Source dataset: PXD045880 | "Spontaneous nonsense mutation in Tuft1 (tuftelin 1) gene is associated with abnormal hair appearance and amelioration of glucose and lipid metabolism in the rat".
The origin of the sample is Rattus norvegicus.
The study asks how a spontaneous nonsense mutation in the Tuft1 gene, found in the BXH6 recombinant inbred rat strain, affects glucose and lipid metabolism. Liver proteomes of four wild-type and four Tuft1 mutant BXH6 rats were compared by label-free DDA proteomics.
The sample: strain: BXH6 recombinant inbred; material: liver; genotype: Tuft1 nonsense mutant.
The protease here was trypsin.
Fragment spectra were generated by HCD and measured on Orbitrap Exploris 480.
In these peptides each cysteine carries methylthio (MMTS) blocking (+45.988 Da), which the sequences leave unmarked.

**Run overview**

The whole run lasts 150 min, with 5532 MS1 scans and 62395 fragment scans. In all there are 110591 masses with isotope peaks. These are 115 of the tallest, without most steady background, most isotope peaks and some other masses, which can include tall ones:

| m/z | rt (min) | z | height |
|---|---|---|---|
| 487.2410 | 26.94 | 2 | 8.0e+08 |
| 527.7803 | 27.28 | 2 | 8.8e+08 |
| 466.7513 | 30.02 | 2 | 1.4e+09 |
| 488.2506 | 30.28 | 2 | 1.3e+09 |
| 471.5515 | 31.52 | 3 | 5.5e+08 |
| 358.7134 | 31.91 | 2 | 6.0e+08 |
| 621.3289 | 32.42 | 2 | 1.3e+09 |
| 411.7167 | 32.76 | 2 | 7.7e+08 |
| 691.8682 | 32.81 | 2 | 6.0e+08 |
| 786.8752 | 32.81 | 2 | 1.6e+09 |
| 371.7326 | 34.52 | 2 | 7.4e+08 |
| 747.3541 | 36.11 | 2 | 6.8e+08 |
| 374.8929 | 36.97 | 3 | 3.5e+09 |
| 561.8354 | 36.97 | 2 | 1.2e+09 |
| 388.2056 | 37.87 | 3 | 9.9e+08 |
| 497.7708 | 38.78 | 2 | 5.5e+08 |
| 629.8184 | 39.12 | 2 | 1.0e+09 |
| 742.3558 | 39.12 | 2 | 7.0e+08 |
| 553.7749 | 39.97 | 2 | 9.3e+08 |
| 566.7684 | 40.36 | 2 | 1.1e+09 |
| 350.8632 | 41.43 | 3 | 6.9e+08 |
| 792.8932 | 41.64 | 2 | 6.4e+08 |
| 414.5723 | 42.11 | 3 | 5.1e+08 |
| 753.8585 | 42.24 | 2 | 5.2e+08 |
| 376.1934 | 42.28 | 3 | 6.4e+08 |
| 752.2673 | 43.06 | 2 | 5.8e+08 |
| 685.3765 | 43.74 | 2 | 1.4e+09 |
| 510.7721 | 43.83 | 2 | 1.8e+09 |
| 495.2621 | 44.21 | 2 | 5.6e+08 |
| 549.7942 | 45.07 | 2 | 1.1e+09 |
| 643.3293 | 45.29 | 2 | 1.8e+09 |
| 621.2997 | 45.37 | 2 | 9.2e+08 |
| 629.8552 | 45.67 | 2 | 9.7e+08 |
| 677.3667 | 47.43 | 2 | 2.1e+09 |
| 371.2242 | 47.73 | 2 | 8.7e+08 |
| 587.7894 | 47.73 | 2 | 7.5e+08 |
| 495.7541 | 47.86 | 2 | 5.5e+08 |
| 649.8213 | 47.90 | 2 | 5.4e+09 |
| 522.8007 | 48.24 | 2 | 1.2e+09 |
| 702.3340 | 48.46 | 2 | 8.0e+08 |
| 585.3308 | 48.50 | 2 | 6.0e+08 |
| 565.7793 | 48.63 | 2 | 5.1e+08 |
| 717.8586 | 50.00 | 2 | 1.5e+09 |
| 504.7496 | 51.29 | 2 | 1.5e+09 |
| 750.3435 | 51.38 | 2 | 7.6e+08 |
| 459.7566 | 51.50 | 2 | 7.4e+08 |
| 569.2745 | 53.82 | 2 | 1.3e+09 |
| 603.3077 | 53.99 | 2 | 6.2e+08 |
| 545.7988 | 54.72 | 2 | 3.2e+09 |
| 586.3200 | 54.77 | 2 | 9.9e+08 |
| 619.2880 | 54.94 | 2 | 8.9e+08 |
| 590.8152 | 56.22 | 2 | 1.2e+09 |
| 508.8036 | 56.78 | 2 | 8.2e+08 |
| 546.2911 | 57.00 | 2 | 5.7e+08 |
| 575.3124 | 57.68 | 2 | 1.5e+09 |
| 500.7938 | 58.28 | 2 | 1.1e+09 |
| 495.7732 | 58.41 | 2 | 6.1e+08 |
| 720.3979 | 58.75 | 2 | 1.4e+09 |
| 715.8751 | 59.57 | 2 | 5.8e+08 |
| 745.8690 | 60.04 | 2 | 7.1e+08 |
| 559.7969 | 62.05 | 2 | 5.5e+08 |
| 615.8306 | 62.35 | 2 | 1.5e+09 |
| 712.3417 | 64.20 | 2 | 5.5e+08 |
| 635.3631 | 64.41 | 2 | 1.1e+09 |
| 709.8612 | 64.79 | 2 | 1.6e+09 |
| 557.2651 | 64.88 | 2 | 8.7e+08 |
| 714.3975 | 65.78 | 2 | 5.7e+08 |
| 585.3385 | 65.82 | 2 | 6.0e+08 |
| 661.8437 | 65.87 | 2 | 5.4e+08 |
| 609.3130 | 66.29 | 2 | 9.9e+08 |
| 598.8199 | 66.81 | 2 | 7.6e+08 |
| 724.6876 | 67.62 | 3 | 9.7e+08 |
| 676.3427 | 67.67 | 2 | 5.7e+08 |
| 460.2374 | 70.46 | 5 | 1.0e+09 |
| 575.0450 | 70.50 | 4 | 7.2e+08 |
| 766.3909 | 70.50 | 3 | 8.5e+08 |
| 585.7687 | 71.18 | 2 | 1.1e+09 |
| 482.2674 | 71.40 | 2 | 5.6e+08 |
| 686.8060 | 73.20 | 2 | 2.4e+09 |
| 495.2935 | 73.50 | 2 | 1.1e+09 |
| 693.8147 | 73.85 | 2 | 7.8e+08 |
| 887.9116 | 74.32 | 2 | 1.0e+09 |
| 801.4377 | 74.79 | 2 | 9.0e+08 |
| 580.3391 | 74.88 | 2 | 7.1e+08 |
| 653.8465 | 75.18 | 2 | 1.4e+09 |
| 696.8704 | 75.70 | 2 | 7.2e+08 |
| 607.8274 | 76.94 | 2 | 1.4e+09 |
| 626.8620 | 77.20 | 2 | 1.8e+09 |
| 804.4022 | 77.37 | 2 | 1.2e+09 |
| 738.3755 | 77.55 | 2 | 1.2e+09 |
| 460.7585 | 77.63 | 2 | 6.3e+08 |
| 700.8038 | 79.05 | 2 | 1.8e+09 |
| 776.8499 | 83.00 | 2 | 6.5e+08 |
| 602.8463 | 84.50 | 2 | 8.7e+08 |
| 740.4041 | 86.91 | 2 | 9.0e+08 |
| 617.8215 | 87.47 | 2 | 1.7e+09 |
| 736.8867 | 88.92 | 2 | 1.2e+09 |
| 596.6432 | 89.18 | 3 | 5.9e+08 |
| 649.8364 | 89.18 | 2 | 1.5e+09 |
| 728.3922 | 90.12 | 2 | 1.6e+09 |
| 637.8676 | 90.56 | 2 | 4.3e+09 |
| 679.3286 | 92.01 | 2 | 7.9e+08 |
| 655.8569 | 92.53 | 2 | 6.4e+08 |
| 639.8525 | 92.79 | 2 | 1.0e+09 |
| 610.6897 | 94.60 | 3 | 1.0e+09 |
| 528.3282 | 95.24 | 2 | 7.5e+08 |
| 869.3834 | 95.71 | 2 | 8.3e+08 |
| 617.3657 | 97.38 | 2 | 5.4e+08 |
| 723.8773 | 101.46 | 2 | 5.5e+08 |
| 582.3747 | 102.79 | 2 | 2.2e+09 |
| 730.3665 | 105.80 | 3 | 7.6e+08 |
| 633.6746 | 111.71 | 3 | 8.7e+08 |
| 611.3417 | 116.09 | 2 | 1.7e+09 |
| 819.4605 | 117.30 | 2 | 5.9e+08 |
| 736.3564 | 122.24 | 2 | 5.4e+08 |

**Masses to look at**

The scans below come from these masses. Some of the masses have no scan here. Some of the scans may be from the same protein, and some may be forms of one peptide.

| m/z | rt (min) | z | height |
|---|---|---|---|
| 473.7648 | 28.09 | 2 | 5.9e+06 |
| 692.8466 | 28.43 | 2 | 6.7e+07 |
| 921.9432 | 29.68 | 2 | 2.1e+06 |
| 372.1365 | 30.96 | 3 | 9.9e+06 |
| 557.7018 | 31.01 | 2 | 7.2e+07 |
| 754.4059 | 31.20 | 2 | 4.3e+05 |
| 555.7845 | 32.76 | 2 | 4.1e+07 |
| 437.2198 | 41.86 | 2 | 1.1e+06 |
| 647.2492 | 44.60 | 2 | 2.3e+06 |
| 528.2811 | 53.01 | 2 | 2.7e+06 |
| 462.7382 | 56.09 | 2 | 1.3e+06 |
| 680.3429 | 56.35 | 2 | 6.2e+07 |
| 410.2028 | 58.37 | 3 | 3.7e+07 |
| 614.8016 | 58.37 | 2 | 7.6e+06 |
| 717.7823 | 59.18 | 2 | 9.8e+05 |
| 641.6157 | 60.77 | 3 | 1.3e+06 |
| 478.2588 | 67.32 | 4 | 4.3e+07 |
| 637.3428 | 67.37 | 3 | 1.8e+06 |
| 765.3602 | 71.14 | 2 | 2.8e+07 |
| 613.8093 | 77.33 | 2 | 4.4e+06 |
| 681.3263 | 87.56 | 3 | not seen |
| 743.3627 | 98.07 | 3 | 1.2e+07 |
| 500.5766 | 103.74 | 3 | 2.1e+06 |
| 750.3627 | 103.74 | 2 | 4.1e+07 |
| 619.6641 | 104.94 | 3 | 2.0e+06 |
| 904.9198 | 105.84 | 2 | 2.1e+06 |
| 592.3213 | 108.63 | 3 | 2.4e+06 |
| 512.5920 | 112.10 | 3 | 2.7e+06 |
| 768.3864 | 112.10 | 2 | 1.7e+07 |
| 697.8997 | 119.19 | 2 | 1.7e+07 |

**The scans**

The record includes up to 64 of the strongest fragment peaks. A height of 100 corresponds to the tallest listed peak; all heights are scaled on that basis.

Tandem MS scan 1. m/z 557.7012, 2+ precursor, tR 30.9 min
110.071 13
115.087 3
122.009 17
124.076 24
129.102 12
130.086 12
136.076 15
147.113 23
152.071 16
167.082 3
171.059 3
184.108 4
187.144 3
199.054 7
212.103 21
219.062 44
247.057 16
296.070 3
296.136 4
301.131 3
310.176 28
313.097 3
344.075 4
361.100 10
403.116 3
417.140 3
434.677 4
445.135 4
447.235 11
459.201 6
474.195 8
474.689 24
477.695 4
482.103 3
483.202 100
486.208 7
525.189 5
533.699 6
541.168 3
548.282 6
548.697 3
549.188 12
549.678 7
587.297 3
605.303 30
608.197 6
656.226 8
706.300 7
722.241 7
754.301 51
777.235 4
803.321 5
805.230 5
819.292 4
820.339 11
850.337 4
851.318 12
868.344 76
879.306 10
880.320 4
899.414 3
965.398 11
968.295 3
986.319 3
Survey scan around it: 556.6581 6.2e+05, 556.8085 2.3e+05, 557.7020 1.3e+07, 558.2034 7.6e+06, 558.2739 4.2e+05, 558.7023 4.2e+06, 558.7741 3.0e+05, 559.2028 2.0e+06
Possible identities:
1) CPNCGTHYK (very high, 99%)
Source protein: Cytochrome c oxidase subunit 5B, mitochondrial (Cox5b, P12075)
Peaks accounted for: 110.07 imm H | 122.01 a1 | 129.10 y1-H2O | 130.09 y1-NH3 | 136.08 imm Y | 147.11 y1 | 184.11 PN-CO internal | 212.10 PN internal | 219.06 a2 | 247.06 b2 | 296.14 GTH internal | 301.13 HY internal | 310.18 y2 | 344.08 b3-NH3 | 361.10 b3 | 403.12 b7++ | 434.68 y7++ | 445.14 CGTH internal | 447.24 y3 | 459.20 GTHY internal | 474.20 y8-H2O++ | 474.69 y8-NH3++ | 483.20 y8++ | 548.28 y4 | 548.70 prec-H2O++ | 549.19 prec-NH3++ | 587.30 y5-H2O | 605.30 y5 | 656.23 PNCGTH internal | 754.30 y6 | 777.24 a7 | 805.23 b7 | 850.34 y7-H2O | 851.32 y7-NH3 | 868.34 y7 | 965.40 y8 | 968.30 b8

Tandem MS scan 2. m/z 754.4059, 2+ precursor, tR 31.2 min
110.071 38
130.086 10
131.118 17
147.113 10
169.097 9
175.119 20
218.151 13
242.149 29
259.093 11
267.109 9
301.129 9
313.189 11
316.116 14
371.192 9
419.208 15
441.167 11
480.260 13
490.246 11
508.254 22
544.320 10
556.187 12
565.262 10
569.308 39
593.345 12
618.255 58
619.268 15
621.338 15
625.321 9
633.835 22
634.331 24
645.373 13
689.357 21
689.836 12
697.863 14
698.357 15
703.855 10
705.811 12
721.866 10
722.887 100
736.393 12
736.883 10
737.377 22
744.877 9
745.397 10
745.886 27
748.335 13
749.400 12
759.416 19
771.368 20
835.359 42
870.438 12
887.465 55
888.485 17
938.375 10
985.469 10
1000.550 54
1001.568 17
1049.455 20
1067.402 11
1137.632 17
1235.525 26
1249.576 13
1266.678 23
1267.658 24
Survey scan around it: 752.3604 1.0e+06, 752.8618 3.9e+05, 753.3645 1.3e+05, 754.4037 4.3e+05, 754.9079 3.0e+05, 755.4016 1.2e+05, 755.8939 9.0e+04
Possible identities:
1) IQEHLQNTGLAQR (very high, 99%)
Source protein: Huntingtin (Htt, G3V9P7)
Peaks accounted for: 110.07 imm H | 175.12 y1 | 242.15 b2 | 267.11 EH internal | 313.19 LAQ internal | 371.19 b3 | 480.26 a4 | 490.25 b4-H2O | 508.25 b4 | 544.32 y5 | 569.31 y10++ | 593.35 a5 | 621.34 b5 | 625.32 y11-NH3++ | 633.84 y11++ | 634.33 y11++ isotope | 645.37 y6 | 689.36 y12-NH3++ | 697.86 y12++ | 745.40 prec-H2O++ | 745.89 prec-NH3++ | 749.40 b6 | 759.42 y7 | 870.44 y8-NH3 | 887.47 y8 | 1000.55 y9 | 1137.63 y10 | 1266.68 y11

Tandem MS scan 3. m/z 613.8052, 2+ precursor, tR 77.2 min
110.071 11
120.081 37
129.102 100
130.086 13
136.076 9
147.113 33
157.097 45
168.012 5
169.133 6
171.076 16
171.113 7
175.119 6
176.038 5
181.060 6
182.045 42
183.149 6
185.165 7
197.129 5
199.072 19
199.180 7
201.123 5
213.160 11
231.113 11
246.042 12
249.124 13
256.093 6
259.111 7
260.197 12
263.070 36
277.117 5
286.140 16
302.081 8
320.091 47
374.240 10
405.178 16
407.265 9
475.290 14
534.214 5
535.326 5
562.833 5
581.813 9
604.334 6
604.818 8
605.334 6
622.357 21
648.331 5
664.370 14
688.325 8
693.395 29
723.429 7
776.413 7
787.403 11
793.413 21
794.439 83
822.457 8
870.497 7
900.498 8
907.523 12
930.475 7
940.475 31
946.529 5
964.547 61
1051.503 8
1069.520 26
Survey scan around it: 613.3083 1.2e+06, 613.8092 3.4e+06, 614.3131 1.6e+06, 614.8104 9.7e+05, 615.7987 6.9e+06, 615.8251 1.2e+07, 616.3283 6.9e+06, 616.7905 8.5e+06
Possible identities:
1) DM[+15.9949]GLTAFTNLK (high, 90%)
Source protein: Murinoglobulin-1 (Mug1, Q03626) (or a close relative)
Peaks accounted for: 120.08 imm F | 129.10 y1-H2O | 130.09 y1-NH3 | 147.11 y1 | 171.11 GL internal | 199.07 b2-CH4SO | 231.11 FT-H2O internal | 249.12 FT internal | 256.09 b3-CH4SO | 260.20 y2 | 263.07 b2 | 302.08 b3-H2O | 320.09 b3 | 374.24 y3 | 475.29 y4 | 581.81 prec-CH4SO++ | 605.33 y5-NH3 | 622.36 y5 | 688.33 b7-CH4SO | 693.40 y6 | 794.44 y7 | 907.52 y8 | 946.53 y9-H2O | 964.55 y9

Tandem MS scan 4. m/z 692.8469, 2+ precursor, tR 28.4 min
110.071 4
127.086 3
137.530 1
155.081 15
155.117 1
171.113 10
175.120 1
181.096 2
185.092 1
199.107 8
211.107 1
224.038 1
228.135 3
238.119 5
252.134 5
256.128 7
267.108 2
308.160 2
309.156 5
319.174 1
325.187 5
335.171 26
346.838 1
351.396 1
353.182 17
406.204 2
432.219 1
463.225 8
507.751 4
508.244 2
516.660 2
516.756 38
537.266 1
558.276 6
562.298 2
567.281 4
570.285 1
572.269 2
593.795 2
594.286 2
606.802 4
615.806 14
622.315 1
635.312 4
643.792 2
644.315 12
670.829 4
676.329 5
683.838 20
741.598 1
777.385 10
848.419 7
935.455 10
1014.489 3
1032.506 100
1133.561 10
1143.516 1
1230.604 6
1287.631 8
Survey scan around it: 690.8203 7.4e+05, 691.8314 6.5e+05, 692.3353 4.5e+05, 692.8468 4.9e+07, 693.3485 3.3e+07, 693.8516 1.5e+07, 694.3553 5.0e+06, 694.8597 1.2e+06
Possible identities:
1) PGPTPSATNVGSSGR (very high, 99%)
Source protein: Protein transport protein Sec61 subunit beta (Sec61b, F7F271)
Peaks accounted for: 127.09 a2 | 155.08 b2 | 171.11 PT-CO internal | 175.12 y1 | 181.10 PT-H2O internal | 185.09 PS internal | 199.11 PT internal | 238.12 GPT-H2O internal | 252.13 b3 | 256.13 GPT internal | 319.17 y3 | 325.19 a4 | 335.17 b4-H2O | 353.18 b4 | 406.20 y4 | 432.22 b5-H2O | 463.23 y5 | 507.75 y11-H2O++ | 508.24 y11-NH3++ | 516.76 y11++ | 537.27 b6 | 558.28 y12-H2O++ | 562.30 y6 | 567.28 y12++ | 570.29 PSATNV internal | 606.80 y13-H2O++ | 615.81 y13++ | 635.31 y14-H2O++ | 644.32 y14++ | 676.33 y7 | 683.84 prec-H2O++ | 777.39 y8 | 848.42 y9 | 935.46 y10 | 1014.49 y11-H2O | 1032.51 y11 | 1133.56 y12 | 1230.60 y13 | 1287.63 y14

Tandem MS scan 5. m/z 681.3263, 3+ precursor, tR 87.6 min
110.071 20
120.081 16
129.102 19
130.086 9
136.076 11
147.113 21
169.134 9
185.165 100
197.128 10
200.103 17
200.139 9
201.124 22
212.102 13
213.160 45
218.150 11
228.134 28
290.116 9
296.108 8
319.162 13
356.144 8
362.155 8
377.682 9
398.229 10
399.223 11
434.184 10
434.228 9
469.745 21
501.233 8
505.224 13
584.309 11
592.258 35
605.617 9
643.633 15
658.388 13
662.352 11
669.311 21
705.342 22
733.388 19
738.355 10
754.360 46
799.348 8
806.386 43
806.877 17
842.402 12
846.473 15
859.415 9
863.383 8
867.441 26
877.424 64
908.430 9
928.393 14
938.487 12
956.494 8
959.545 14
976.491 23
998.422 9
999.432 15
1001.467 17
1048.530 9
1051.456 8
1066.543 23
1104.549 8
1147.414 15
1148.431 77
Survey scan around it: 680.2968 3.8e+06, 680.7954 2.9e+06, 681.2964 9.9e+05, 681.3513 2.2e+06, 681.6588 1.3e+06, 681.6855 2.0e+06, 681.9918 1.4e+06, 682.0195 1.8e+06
Possible identities:
1) INMAHLCIVGCHAVNGVAK (very high, 99%)
Source protein: Glycogen phosphorylase, liver form (Pygl, P09811)
Peaks accounted for: 110.07 imm H | 129.10 y1-H2O | 130.09 y1-NH3 | 147.11 y1 | 200.14 a2 | 201.12 y2-NH3 | 218.15 y2 | 228.13 b2 | 398.23 y8++ | 501.23 y10++ | 605.62 y17+++ | 643.63 y18+++ | 658.39 y7 | 662.35 b6-H2O | 738.36 y14++ | 806.88 y15++ | 842.40 y16++ | 863.38 b16++ | 1001.47 y10

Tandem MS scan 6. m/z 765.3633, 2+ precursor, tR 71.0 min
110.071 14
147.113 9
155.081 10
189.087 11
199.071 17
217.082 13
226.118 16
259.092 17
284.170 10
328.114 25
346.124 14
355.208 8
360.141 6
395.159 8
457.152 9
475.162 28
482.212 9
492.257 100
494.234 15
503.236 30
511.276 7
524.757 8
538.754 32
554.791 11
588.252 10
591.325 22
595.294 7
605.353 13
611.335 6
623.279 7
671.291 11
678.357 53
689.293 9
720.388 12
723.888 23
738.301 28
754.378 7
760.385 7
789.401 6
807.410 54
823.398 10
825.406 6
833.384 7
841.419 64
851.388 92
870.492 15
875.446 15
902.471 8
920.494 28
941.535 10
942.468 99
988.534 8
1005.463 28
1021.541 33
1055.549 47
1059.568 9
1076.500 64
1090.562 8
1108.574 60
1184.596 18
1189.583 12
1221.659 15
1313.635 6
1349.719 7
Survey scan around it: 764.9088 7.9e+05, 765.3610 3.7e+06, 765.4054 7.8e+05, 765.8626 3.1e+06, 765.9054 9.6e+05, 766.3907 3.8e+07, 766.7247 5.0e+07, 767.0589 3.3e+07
Possible identities:
1) DTEELTYSVPYGR (very high, 99%)
Source protein: Murinoglobulin-1 (Mug1, Q03626) (or a close relative)
Peaks accounted for: 189.09 a2 | 199.07 b2-H2O | 217.08 b2 | 259.09 EE internal | 328.11 b3-H2O | 346.12 b3 | 360.14 TEE internal | 457.15 b4-H2O | 475.16 b4 | 492.26 y4 | 588.25 b5 | 591.33 y5 | 671.29 b6-H2O | 678.36 y6 | 689.29 b6 | 841.42 y7 | 942.47 y8 | 1055.55 y9 | 1184.60 y10 | 1313.64 y11

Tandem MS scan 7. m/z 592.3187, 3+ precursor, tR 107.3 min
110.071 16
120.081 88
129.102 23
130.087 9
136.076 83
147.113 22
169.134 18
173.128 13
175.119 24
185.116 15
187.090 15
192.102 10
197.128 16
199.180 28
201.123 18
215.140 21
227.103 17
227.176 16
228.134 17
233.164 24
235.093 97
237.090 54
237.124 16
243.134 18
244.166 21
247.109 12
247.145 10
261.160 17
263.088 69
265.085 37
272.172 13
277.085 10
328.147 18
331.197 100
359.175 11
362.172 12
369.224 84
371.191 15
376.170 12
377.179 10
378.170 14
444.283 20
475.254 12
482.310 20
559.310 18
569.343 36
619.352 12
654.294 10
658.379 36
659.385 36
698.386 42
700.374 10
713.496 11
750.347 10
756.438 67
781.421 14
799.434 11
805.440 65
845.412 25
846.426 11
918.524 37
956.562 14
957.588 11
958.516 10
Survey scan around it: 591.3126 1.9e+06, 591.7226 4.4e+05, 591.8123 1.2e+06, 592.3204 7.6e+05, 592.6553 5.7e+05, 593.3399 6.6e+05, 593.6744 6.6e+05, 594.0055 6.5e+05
Possible identities:
1) LEQFVSILM[+15.9949]ESIPPR (very high, 99%)
Source protein: Purine nucleoside phosphorylase (Pnp, P85973)
Peaks accounted for: 120.08 imm F | 175.12 y1 | 185.12 y3++ | 215.14 a2 | 243.13 b2 | 272.17 y2 | 369.22 y3 | 371.19 b3 | 482.31 y4 | 569.34 y5 | 698.39 y6 | 781.42 y7-CH4SO | 799.43 b7-H2O | 845.41 y7 | 958.52 y8

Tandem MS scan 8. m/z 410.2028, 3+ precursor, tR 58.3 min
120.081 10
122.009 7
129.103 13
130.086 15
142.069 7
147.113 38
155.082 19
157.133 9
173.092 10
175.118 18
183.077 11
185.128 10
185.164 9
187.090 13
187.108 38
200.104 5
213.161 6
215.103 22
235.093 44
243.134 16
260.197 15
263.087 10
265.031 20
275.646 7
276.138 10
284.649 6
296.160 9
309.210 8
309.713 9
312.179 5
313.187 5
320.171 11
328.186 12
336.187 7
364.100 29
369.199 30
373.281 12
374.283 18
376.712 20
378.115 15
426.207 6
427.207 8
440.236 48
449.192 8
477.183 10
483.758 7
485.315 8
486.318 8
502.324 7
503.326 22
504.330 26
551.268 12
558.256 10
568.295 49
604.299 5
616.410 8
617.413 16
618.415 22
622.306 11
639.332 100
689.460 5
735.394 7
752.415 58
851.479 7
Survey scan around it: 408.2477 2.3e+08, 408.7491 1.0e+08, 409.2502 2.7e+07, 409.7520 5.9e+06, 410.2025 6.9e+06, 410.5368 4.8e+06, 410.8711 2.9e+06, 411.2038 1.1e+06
Possible identities:
1) LCDVLAQAGHR (very high, 99%)
Source protein: Sulfite oxidase, mitochondrial (Suox, Q07116)
Peaks accounted for: 157.13 LA-CO internal | 175.12 y1 | 185.13 LA internal | 185.16 VL-CO internal | 187.11 DV-CO internal | 200.10 AQ internal | 213.16 VL internal | 215.10 DV internal | 235.09 a2 | 263.09 b2 | 265.03 CD internal | 276.14 y5-NH3++ | 284.65 y5++ | 312.18 y2 | 313.19 LAQ internal | 320.17 y6++ | 328.19 DVL internal | 364.10 CDV internal | 369.20 y3 | 376.71 y7++ | 378.12 b3 | 440.24 y4 | 449.19 a4 | 477.18 b4 | 483.76 y9++ | 551.27 y5-NH3 | 558.26 y10++ | 568.30 y5 | 622.31 y6-NH3 | 639.33 y6 | 735.39 y7-NH3 | 752.42 y7 | 851.48 y8

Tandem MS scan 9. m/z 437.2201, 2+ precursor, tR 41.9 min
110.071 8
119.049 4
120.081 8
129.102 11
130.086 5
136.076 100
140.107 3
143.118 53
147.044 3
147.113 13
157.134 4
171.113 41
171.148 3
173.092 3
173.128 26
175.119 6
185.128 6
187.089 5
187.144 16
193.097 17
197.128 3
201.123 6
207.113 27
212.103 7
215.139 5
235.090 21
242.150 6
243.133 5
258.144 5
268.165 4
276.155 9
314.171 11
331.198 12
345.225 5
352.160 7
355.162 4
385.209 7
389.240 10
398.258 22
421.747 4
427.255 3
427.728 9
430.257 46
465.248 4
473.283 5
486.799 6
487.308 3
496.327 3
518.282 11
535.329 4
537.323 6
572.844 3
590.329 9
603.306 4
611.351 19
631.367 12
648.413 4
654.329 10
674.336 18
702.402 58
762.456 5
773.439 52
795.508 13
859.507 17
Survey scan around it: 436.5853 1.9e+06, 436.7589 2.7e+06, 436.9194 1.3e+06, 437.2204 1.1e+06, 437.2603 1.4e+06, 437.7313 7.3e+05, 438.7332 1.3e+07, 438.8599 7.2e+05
Possible identities:
1) CIDVHLK (high, 90%)
Source protein: Desmoplakin (Dsp, F1LMV6)
Peaks accounted for: 110.07 imm H | 129.10 y1-H2O | 130.09 y1-NH3 | 147.11 y1 | 235.09 a2 | 355.16 b6-H2O++ | 496.33 y4 | 611.35 y5

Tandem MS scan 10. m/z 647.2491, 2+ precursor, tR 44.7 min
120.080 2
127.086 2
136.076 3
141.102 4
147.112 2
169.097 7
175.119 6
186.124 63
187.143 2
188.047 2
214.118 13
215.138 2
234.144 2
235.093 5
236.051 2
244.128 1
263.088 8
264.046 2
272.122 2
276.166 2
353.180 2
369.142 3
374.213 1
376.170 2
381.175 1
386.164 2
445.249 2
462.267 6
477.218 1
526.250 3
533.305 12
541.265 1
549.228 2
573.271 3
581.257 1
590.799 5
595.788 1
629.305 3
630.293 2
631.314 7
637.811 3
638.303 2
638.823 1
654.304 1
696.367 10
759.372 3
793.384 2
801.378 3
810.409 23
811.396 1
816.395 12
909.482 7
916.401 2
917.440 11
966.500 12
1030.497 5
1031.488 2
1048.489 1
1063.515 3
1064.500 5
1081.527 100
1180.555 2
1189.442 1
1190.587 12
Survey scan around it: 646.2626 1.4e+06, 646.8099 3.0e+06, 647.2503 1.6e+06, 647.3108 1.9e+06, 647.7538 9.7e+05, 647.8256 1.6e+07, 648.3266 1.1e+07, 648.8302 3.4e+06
Possible identities:
1) NCNDFQYESK (high, 90%)
Source protein: 14-3-3 protein eta (Ywhah, P68511)
Peaks accounted for: 120.08 imm F | 136.08 imm Y | 147.11 y1 | 234.14 y2 | 236.05 a2 | 264.05 b2 | 526.25 y4 | 654.30 y5 | 801.38 y6 | 916.40 y7
Probably mixed in: LCLTGQGEAAQR/2 at m/z 646.81, with 175.12 y1 | 263.09 b2 | 374.21 y3 | 376.17 b3 | 445.25 y4 | 477.22 b4 | 631.31 y6 | 759.37 y7 | 816.40 y8 | 917.44 y9

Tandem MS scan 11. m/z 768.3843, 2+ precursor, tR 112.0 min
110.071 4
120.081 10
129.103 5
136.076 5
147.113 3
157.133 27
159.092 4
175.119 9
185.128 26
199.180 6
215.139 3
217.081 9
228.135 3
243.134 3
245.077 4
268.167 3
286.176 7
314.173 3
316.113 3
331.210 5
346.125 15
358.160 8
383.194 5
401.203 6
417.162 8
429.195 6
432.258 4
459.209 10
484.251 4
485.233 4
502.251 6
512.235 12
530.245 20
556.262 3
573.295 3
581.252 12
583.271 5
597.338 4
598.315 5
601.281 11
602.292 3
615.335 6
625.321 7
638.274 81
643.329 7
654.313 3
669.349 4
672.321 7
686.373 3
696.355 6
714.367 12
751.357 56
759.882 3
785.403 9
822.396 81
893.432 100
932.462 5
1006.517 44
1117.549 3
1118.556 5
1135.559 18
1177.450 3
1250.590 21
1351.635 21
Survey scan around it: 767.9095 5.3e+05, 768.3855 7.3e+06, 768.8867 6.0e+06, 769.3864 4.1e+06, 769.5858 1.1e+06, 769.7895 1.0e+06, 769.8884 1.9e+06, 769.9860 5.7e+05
Possible identities:
1) ALTDELAALGCTGVR (very high, 99%)
Source protein: Estradiol 17-beta-dehydrogenase 11 (Hsd17b11, Q6AYS8)
Peaks accounted for: 157.13 a2 | 175.12 y1 | 185.13 b2 | 215.14 LT internal | 217.08 TD internal | 243.13 EL internal | 245.08 DE internal | 268.17 b3-H2O | 286.18 b3 | 314.17 ELA internal | 331.21 y3 | 346.13 TDE internal | 358.16 DEL internal | 383.19 b4-H2O | 401.20 b4 | 429.20 DELA internal | 432.26 y4 | 459.21 LTDE internal | 502.25 a5 | 512.24 b5-H2O | 530.25 b5 | 581.25 y5 | 615.34 a6 | 625.32 b6-H2O | 638.27 y6 | 643.33 b6 | 686.37 a7 | 696.36 b7-H2O | 714.37 b7 | 751.36 y7 | 785.40 b8 | 822.40 y8 | 893.43 y9 | 1006.52 y10 | 1117.55 y11-H2O | 1135.56 y11 | 1250.59 y12 | 1351.64 y13

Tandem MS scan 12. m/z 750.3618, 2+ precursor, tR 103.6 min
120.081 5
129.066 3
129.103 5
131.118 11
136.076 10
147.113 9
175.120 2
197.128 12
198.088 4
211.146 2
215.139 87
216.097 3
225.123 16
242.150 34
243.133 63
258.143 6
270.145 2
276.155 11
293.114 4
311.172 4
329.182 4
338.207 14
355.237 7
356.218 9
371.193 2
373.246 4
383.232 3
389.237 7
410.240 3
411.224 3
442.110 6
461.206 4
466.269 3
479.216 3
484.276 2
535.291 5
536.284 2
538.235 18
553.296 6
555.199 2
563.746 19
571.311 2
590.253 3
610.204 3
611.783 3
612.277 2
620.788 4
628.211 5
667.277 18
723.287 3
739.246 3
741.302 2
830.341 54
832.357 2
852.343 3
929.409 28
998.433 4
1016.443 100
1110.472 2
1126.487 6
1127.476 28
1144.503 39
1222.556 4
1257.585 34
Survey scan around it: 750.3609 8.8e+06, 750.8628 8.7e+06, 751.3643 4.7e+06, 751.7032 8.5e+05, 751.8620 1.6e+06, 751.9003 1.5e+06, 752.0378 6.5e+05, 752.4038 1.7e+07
Possible identities:
1) EILQSVYECIEK (very high, 99%)
Source protein: Glycerol kinase (Gk, Q63060)
Peaks accounted for: 129.10 y1-H2O | 136.08 imm Y | 147.11 y1 | 198.09 QS-H2O internal | 215.14 a2 | 216.10 QS internal | 225.12 b2-H2O | 242.15 LQ internal | 243.13 b2 | 258.14 y2-H2O | 276.16 y2 | 293.11 YE internal | 311.17 LQS-H2O internal | 329.18 LQS internal | 338.21 b3-H2O | 355.24 ILQ internal | 356.22 b3 | 389.24 y3 | 442.11 YEC internal | 466.27 b4-H2O | 479.22 SVYE internal | 484.28 b4 | 538.24 y4 | 553.30 b5-H2O | 563.75 y9-H2O++ | 571.31 b5 | 620.79 y10-NH3++ | 667.28 y5 | 830.34 y6 | 929.41 y7 | 998.43 y8-H2O | 1016.44 y8 | 1126.49 y9-H2O | 1127.48 y9-NH3 | 1144.50 y9 | 1257.59 y10

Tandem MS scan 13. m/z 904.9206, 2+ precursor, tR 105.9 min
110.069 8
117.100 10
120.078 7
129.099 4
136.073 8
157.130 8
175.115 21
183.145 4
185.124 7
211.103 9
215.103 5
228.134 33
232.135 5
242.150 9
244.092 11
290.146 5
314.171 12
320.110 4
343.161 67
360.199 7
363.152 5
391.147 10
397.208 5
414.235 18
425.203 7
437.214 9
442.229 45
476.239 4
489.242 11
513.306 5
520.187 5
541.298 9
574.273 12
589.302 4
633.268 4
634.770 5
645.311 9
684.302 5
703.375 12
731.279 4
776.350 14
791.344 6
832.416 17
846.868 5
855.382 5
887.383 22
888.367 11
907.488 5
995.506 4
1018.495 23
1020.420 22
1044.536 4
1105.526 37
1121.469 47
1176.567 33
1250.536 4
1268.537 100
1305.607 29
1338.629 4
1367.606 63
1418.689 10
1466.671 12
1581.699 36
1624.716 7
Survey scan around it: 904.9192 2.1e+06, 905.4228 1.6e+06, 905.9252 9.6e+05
Possible identities:
1) ALGCLEASWETIEQGR (very high, 99%)
Source protein: Murinoglobulin-1 (Mug1, Q03626) (or a close relative)
Peaks accounted for: 242.15 b3 | 314.17 LEA internal | 320.11 LGC internal | 360.20 y3 | 363.15 a4 | 391.15 b4 | 489.24 y4 | 633.27 b6 | 703.38 y6 | 791.34 b8 | 832.42 y7 | 1018.50 y8 | 1105.53 y9 | 1176.57 y10 | 1305.61 y11 | 1418.69 y12 | 1624.72 y14

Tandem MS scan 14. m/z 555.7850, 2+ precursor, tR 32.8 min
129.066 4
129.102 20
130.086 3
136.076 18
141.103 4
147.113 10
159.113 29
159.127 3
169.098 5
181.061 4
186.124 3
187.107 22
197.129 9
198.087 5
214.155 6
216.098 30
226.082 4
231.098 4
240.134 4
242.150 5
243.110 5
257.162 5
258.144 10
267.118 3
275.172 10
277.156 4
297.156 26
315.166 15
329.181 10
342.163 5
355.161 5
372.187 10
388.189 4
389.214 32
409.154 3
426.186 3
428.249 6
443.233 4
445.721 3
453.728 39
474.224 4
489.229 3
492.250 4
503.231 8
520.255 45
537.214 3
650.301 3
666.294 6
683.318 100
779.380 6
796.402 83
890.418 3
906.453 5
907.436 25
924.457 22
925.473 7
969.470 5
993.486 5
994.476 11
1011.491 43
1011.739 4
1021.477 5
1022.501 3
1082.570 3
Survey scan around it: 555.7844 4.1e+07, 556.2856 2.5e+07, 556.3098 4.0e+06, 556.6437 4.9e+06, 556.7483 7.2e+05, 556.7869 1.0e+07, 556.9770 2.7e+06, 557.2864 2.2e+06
Possible identities:
1) VSQLYMNQK (very high, 99%)
Source protein: Glycogen phosphorylase, liver form (Pygl, P09811)
Peaks accounted for: 129.10 y1-H2O | 130.09 y1-NH3 | 136.08 imm Y | 147.11 y1 | 159.11 a2 | 169.10 b2-H2O | 187.11 b2 | 198.09 SQ-H2O internal | 214.16 QL-CO internal | 216.10 SQ internal | 242.15 QL internal | 243.11 NQ internal | 257.16 y2-H2O | 258.14 y2-NH3 | 275.17 y2 | 277.16 LY internal | 297.16 b3-H2O | 315.17 b3 | 329.18 SQL internal | 342.16 y5++ | 372.19 y3-NH3 | 389.21 y3 | 409.15 YMN internal | 428.25 b4 | 503.23 y4-NH3 | 520.26 y4 | 537.21 YMNQ internal | 666.29 y5-NH3 | 683.32 y5 | 779.38 y6-NH3 | 796.40 y6 | 907.44 y7-NH3 | 924.46 y7 | 993.49 y8-H2O | 1011.49 y8

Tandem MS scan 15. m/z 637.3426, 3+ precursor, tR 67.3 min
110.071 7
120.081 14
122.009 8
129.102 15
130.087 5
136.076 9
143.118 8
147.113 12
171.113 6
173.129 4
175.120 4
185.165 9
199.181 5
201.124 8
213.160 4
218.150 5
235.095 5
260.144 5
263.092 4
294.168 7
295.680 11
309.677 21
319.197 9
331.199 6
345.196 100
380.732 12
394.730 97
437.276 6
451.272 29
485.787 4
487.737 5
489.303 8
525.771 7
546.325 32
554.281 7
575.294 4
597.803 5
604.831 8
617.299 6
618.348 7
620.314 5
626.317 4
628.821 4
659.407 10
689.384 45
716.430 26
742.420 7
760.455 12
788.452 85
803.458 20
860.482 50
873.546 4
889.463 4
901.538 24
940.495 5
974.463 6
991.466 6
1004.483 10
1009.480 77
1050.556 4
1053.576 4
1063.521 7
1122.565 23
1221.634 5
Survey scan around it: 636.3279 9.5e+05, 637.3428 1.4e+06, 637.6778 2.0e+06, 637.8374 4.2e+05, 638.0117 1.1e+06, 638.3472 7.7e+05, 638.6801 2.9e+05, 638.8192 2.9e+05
Possible identities:
1) HRPQVAVICGSGLGGLTAK (very high, 99%)
Source protein: Purine nucleoside phosphorylase (Pnp, P85973)
Peaks accounted for: 110.07 imm H | 129.10 y1-H2O | 130.09 y1-NH3 | 143.12 VA-CO internal | 147.11 y1 | 171.11 VA internal | 185.17 VI-CO internal | 201.12 y2-NH3 | 213.16 VI internal | 218.15 y2 | 260.14 b4++ | 294.17 b2 | 309.68 b5++ | 319.20 y3 | 345.20 b6++ | 394.73 b7++ | 451.27 b8++ | 489.30 y5 | 525.77 b9++ | 546.33 y6 | 554.28 b10++ | 597.80 b11++ | 617.30 b12-H2O++ | 618.35 b5 | 659.41 y7 | 689.38 b6 | 716.43 y8 | 760.46 a7 | 788.45 b7 | 803.46 y9 | 860.48 y10 | 873.55 a8 | 901.54 b8 | 991.47 y11-H2O | 1009.48 y11 | 1122.57 y12 | 1221.63 y13

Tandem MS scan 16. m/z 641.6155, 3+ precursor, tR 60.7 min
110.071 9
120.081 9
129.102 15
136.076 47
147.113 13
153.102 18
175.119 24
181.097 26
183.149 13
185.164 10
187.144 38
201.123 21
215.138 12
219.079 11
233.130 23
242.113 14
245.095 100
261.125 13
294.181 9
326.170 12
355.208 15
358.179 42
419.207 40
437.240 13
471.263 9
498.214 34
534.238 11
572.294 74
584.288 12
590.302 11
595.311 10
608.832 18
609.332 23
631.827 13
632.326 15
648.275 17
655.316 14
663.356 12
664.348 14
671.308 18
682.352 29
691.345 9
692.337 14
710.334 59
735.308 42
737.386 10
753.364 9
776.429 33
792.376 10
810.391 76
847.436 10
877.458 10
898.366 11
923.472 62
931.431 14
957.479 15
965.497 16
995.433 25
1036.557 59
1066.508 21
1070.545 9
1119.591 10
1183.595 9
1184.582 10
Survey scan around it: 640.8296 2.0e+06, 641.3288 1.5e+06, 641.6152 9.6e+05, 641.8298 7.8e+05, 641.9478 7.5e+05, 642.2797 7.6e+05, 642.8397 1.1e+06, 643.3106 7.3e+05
Possible identities:
1) MSPPLEASDPYSNDPM[+15.9949]R (very high, 99%)
Source protein: Sulfite oxidase, mitochondrial (Suox, Q07116)
Peaks accounted for: 136.08 imm Y | 175.12 y1 | 219.08 b2 | 355.21 y3-CH4SO | 419.21 y3 | 498.21 y8++ | 534.24 y4 | 648.28 y5 | 655.32 b6 | 671.31 y6-CH4SO | 735.31 y6 | 898.37 y7 | 931.43 y8-CH4SO | 995.43 y8

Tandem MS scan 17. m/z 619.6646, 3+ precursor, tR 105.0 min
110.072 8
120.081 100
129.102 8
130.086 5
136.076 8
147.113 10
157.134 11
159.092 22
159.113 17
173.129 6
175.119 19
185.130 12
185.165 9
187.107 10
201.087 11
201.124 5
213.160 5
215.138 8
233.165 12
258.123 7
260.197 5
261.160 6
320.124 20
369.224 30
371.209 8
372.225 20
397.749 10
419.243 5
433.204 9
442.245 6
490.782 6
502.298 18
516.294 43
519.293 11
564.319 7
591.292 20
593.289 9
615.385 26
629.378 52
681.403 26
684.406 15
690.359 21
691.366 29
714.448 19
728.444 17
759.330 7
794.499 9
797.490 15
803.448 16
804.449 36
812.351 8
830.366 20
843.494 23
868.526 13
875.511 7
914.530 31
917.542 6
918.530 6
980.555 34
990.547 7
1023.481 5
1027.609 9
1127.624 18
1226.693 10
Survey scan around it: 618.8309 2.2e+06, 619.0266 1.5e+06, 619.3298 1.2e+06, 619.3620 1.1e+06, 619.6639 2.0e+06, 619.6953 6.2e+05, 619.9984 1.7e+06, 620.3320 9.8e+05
Possible identities:
1) SVQNDSQALAEVLNQLK (very high, 99%)
Source protein: Desmoplakin (Dsp, F1LMV6)
Peaks accounted for: 129.10 y1-H2O | 130.09 y1-NH3 | 147.11 y1 | 159.11 a2 | 187.11 b2 | 260.20 y2 | 502.30 y4 | 615.39 y5 | 714.45 y6 | 759.33 b7 | 812.35 b8-H2O | 830.37 b8 | 843.49 y7 | 914.53 y8 | 1027.61 y9 | 1226.69 y11
Probably mixed in: SLRPGVAIADFVIFPPR/3 at m/z 619.03, with 175.12 y1 | 201.12 b2 | 369.22 y3 | 516.29 y4 | 629.38 y5 | 681.40 b7 | 728.44 y6 | 875.51 y7 | 980.56 b10 | 1127.62 b11

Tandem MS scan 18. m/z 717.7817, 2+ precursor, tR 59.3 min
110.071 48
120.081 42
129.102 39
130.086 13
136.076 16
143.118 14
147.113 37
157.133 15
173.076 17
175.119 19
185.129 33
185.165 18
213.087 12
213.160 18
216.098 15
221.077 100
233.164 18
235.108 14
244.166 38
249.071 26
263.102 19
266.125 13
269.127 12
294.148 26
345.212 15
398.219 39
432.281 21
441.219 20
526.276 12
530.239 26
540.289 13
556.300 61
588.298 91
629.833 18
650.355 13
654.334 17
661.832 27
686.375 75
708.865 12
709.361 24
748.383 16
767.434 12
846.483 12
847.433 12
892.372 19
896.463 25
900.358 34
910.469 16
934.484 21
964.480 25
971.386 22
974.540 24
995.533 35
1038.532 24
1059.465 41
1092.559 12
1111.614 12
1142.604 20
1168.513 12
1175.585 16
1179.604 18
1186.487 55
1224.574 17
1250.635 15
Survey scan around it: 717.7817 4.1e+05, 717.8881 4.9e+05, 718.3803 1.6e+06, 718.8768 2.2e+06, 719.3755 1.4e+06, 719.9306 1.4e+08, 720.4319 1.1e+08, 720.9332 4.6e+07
Possible identities:
1) CVGGTAGCDAYTPK (high, 90%)
Source protein: Store-operated calcium entry-associated regulatory factor (Saraf, Q6AYN2)
Peaks accounted for: 129.10 y1-H2O | 130.09 y1-NH3 | 136.08 imm Y | 147.11 y1 | 216.10 GGT internal | 221.08 a2 | 244.17 y2 | 249.07 b2 | 345.21 y3 | 900.36 y8 | 971.39 y9 | 1186.49 y12
Probably mixed in: IFHQQLEVFM[+15.9949]K/2 at m/z 718.38, with 294.15 y2 | 398.22 b3 | 441.22 y3 | 526.28 b4 | 654.33 b5 | 896.46 b7 | 910.47 y7 | 995.53 b8 | 1038.53 y8 | 1142.60 b9 | 1175.59 y9

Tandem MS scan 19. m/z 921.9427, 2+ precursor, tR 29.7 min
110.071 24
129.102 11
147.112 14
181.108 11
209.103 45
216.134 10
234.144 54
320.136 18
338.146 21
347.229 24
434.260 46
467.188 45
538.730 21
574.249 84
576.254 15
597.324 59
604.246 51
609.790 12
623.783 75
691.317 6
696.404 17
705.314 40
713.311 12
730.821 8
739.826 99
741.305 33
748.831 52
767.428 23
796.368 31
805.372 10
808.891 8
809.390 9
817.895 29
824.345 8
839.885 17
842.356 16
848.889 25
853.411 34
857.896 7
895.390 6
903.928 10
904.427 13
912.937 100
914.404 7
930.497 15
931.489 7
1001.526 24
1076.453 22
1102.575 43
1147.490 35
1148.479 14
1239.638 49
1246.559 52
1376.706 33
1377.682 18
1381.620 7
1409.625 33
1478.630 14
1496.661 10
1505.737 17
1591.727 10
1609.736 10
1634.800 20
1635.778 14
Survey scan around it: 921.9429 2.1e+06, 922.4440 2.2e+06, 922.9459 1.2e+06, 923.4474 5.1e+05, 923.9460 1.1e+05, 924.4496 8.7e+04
Possible identities:
1) HAEEHHTAYAVYSLSK (very high, 99%)
Source protein: Murinoglobulin-1 (Mug1, Q03626)
Peaks accounted for: 110.07 imm H | 129.10 y1-H2O | 147.11 y1 | 181.11 a2 | 209.10 b2 | 216.13 y2-H2O | 234.14 y2 | 320.14 b3-H2O | 338.15 b3 | 347.23 y3 | 434.26 y4 | 467.19 b4 | 538.73 b9++ | 574.25 b10++ | 576.25 a5 | 597.32 y5 | 604.25 b5 | 623.78 b11++ | 705.31 b12++ | 713.31 a6 | 739.83 b13-H2O++ | 741.31 b6 | 748.83 b13++ | 767.43 y7 | 796.37 b14-H2O++ | 805.37 b14++ | 808.89 y14-H2O++ | 809.39 y14-H2O++ isotope | 817.90 y14++ | 824.35 b7-H2O | 839.89 b15-H2O++ | 842.36 b7 | 848.89 b15++ | 853.41 y15++ | 912.94 prec-H2O++ | 930.50 y8 | 1001.53 y9 | 1076.45 b9 | 1102.58 y10 | 1147.49 b10 | 1239.64 y11 | 1246.56 b11 | 1376.71 y12 | 1381.62 a12 | 1409.63 b12 | 1478.63 b13-H2O | 1496.66 b13 | 1505.74 y13 | 1591.73 b14-H2O | 1609.74 b14

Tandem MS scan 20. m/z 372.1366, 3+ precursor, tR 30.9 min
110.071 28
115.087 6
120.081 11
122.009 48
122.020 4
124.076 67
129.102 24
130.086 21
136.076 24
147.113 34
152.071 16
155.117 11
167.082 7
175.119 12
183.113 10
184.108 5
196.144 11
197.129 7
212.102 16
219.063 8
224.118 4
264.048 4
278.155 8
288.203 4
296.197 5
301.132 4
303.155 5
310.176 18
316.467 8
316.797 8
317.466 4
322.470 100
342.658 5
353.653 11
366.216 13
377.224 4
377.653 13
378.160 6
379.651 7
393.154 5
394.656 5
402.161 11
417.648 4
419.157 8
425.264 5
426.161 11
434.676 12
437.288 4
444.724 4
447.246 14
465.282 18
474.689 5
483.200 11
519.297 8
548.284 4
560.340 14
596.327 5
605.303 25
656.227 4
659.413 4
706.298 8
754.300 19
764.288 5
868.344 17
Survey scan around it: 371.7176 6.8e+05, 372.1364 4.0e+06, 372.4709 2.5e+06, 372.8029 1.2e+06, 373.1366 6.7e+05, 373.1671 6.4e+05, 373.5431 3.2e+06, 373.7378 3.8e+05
Same neutral mass as scan 1, at another charge and at about the same time. Shared peaks include scan 1's y1, y2, y4, y5, y6, y7, y7++ and y8++.
Possible identities:
1) CPNCGTHYK (very high, 99%)
Source protein: Cytochrome c oxidase subunit 5B, mitochondrial (Cox5b, P12075)
Peaks accounted for: 110.07 imm H | 122.01 a1 | 129.10 y1-H2O | 130.09 y1-NH3 | 136.08 imm Y | 147.11 y1 | 219.06 a2 | 224.12 y3++ | 303.16 y5++ | 310.18 y2 | 322.47 y8+++ | 377.65 y6++ | 426.16 y7-NH3++ | 434.68 y7++ | 474.69 y8-NH3++ | 483.20 y8++ | 548.28 y4 | 605.30 y5 | 656.23 PNCGTH internal | 754.30 y6 | 868.34 y7

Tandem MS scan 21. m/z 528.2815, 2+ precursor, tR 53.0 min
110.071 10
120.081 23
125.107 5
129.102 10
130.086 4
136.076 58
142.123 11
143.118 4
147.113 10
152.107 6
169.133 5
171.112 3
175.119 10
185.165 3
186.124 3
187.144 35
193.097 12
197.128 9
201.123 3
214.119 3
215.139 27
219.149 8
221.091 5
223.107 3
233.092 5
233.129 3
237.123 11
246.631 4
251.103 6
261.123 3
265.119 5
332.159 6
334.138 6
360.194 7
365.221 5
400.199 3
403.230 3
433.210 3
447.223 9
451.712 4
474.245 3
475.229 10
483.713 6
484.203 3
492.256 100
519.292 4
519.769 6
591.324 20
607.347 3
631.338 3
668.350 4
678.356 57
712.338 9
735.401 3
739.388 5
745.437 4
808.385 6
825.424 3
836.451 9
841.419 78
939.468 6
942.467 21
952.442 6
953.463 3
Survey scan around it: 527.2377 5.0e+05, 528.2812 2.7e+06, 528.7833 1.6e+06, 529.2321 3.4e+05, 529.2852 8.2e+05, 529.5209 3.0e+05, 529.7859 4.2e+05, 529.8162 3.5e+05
Compared with scan 6, this peptide measures about 474.16 Da lighter. Shared peaks include that scan's y4, y5, y6, y7 and y8.
Possible identities:
1) LTYSVPYGR (very high, 99%)
Source protein: Murinoglobulin-1 (Mug1, Q03626) (or a close relative)
Peaks accounted for: 136.08 imm Y | 175.12 y1 | 187.14 a2 | 193.10 YG-CO internal | 197.13 b2-H2O | 215.14 b2 | 221.09 YG internal | 223.11 YS-CO internal | 233.09 YS-H2O internal | 233.13 PY-CO internal | 237.12 TY-CO internal | 246.63 y4++ | 251.10 YS internal | 261.12 PY internal | 265.12 TY internal | 360.19 b3-H2O | 447.22 b4-H2O | 474.25 y4-H2O | 475.23 y4-NH3 | 492.26 y4 | 519.77 prec-NH3++ | 591.32 y5 | 678.36 y6 | 841.42 y7 | 942.47 y8

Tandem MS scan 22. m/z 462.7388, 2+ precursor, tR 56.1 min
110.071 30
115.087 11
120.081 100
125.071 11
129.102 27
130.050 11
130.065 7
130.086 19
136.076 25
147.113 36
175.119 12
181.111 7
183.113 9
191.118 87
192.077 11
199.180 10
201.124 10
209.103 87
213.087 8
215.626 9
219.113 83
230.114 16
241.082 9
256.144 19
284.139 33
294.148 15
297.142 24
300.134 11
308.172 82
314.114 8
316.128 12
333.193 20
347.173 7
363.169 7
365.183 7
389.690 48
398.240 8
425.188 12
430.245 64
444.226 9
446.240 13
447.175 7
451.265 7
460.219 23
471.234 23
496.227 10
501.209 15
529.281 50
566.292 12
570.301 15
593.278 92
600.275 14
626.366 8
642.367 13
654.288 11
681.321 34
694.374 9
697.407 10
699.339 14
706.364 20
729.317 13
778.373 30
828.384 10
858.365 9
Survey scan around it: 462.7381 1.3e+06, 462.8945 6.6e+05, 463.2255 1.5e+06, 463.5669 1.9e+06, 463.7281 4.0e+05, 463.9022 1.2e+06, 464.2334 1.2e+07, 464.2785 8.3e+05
Possible identities:
1) AFLPAMM[+15.9949]K (high, 95%)
Source protein: Estradiol 17-beta-dehydrogenase 11 (Hsd17b11, Q6AYS8)
Peaks accounted for: 120.08 imm F | 129.10 y1-H2O | 130.09 y1-NH3 | 147.11 y1 | 191.12 a2 | 219.11 b2 | 294.15 y2 | 297.14 y5++ | 425.19 y3 | 447.18 PAMM[+15.9949] internal | 496.23 y4 | 529.28 y5-CH4SO | 593.28 y5 | 642.37 y6-CH4SO | 706.36 y6

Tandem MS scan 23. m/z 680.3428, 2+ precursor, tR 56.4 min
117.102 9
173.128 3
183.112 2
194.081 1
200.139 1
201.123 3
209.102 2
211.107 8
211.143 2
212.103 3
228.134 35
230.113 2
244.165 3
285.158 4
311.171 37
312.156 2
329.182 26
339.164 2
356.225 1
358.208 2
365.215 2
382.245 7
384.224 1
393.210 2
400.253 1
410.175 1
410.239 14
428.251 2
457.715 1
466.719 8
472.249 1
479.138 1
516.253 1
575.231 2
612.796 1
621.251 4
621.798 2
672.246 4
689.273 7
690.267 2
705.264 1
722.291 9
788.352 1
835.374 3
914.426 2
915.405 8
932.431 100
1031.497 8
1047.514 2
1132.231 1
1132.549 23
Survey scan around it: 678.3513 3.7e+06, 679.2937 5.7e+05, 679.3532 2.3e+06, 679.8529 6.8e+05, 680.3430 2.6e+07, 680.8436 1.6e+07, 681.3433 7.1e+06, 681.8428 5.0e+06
Possible identities:
1) VQTVPLTCNNPK (very high, 99%)
Source protein: Murinoglobulin-1 (Mug1, Q03626) (or a close relative)
Peaks accounted for: 173.13 TV-CO internal | 183.11 TV-H2O internal | 200.14 a2 | 201.12 TV internal | 211.11 b2-NH3 | 211.14 PL internal | 212.10 NP internal | 228.13 b2 | 230.11 QT internal | 244.17 y2 | 311.17 b3-H2O | 312.16 b3-NH3 | 329.18 b3 | 358.21 y3 | 400.25 a4 | 410.24 b4-H2O | 428.25 b4 | 457.72 y8-H2O++ | 466.72 y8++ | 472.25 y4 | 479.14 TCNN internal | 516.25 y9++ | 575.23 PLTCN internal | 621.25 y5 | 621.80 y11-H2O++ | 689.27 PLTCNN internal | 705.26 y6-NH3 | 722.29 y6 | 835.37 y7 | 914.43 y8-H2O | 915.41 y8-NH3 | 932.43 y8 | 1031.50 y9 | 1132.55 y10

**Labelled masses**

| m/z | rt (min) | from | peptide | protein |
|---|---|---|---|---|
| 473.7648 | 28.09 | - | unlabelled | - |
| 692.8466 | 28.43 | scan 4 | PGPTPSATNVGSSGR | Sec61b |
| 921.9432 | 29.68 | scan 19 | HAEEHHTAYAVYSLSK | Mug1 |
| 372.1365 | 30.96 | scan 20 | CPNCGTHYK | Cox5b |
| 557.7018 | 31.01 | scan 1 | CPNCGTHYK | Cox5b |
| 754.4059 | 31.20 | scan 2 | IQEHLQNTGLAQR | Htt |
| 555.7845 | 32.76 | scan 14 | VSQLYMNQK | Pygl |
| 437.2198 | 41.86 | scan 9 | CIDVHLK | Dsp |
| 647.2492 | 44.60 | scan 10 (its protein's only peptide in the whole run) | NCNDFQYESK | Ywhah (rests on one peptide) |
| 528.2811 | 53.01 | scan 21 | LTYSVPYGR | Mug1 (or a close relative) |
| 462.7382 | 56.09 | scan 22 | AFLPAMM[+15.9949]K | Hsd17b11 |
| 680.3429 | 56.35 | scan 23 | VQTVPLTCNNPK | Mug1 (or a close relative) |
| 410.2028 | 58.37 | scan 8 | LCDVLAQAGHR | Suox |
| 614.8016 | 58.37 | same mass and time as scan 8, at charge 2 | LCDVLAQAGHR | Suox |
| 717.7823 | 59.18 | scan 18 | CVGGTAGCDAYTPK | Saraf |
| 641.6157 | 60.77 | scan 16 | MSPPLEASDPYSNDPM[+15.9949]R | Suox |
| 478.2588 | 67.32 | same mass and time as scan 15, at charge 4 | HRPQVAVICGSGLGGLTAK | Pnp |
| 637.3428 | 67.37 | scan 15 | HRPQVAVICGSGLGGLTAK | Pnp |
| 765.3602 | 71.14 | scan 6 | DTEELTYSVPYGR | Mug1 (or a close relative) |
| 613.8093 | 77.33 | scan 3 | DM[+15.9949]GLTAFTNLK | Mug1 (or a close relative) |
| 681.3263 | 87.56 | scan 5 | INMAHLCIVGCHAVNGVAK | Pygl |
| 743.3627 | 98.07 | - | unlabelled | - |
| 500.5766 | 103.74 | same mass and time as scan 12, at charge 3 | EILQSVYECIEK | Gk |
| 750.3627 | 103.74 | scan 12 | EILQSVYECIEK | Gk |
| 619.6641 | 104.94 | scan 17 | SVQNDSQALAEVLNQLK | Dsp |
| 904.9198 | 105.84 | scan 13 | ALGCLEASWETIEQGR | Mug1 (or a close relative) |
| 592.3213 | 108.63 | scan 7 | LEQFVSILM[+15.9949]ESIPPR | Pnp |
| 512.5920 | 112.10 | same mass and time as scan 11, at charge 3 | ALTDELAALGCTGVR | Hsd17b11 |
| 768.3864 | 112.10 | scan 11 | ALTDELAALGCTGVR | Hsd17b11 |
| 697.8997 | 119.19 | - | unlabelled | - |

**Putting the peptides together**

- Scans 3, 6, 13, 19, 21 and 23: 6 peptides of Murinoglobulin-1 (Mug1, Q03626). These scans cover residues 439-454, 650-662, 672-682, 1137-1152 and 1358-1369 of its 1487 residues. 5 of the peptides could also come from a close relative.
- Scans 5 and 14: 2 peptides of Glycogen phosphorylase, liver form (Pygl, P09811). These scans cover residues 440-458 and 788-796 of its 850 residues.
- Scans 7 and 15: 2 peptides of Purine nucleoside phosphorylase (Pnp, P85973). These scans cover residues 23-41 and 271-285 of its 289 residues.
- Scans 8 and 16: 2 peptides of Sulfite oxidase, mitochondrial (Suox, Q07116). These scans cover residues 167-183 and 299-309 of its 546 residues.
- Scans 9 and 17: 2 peptides of Desmoplakin (Dsp, F1LMV6). These scans cover residues 374-380 and 718-734 of its 2877 residues.
- Scans 11 and 22: 2 peptides of Estradiol 17-beta-dehydrogenase 11 (Hsd17b11, Q6AYS8). These scans cover residues 154-161 and 198-212 of its 298 residues.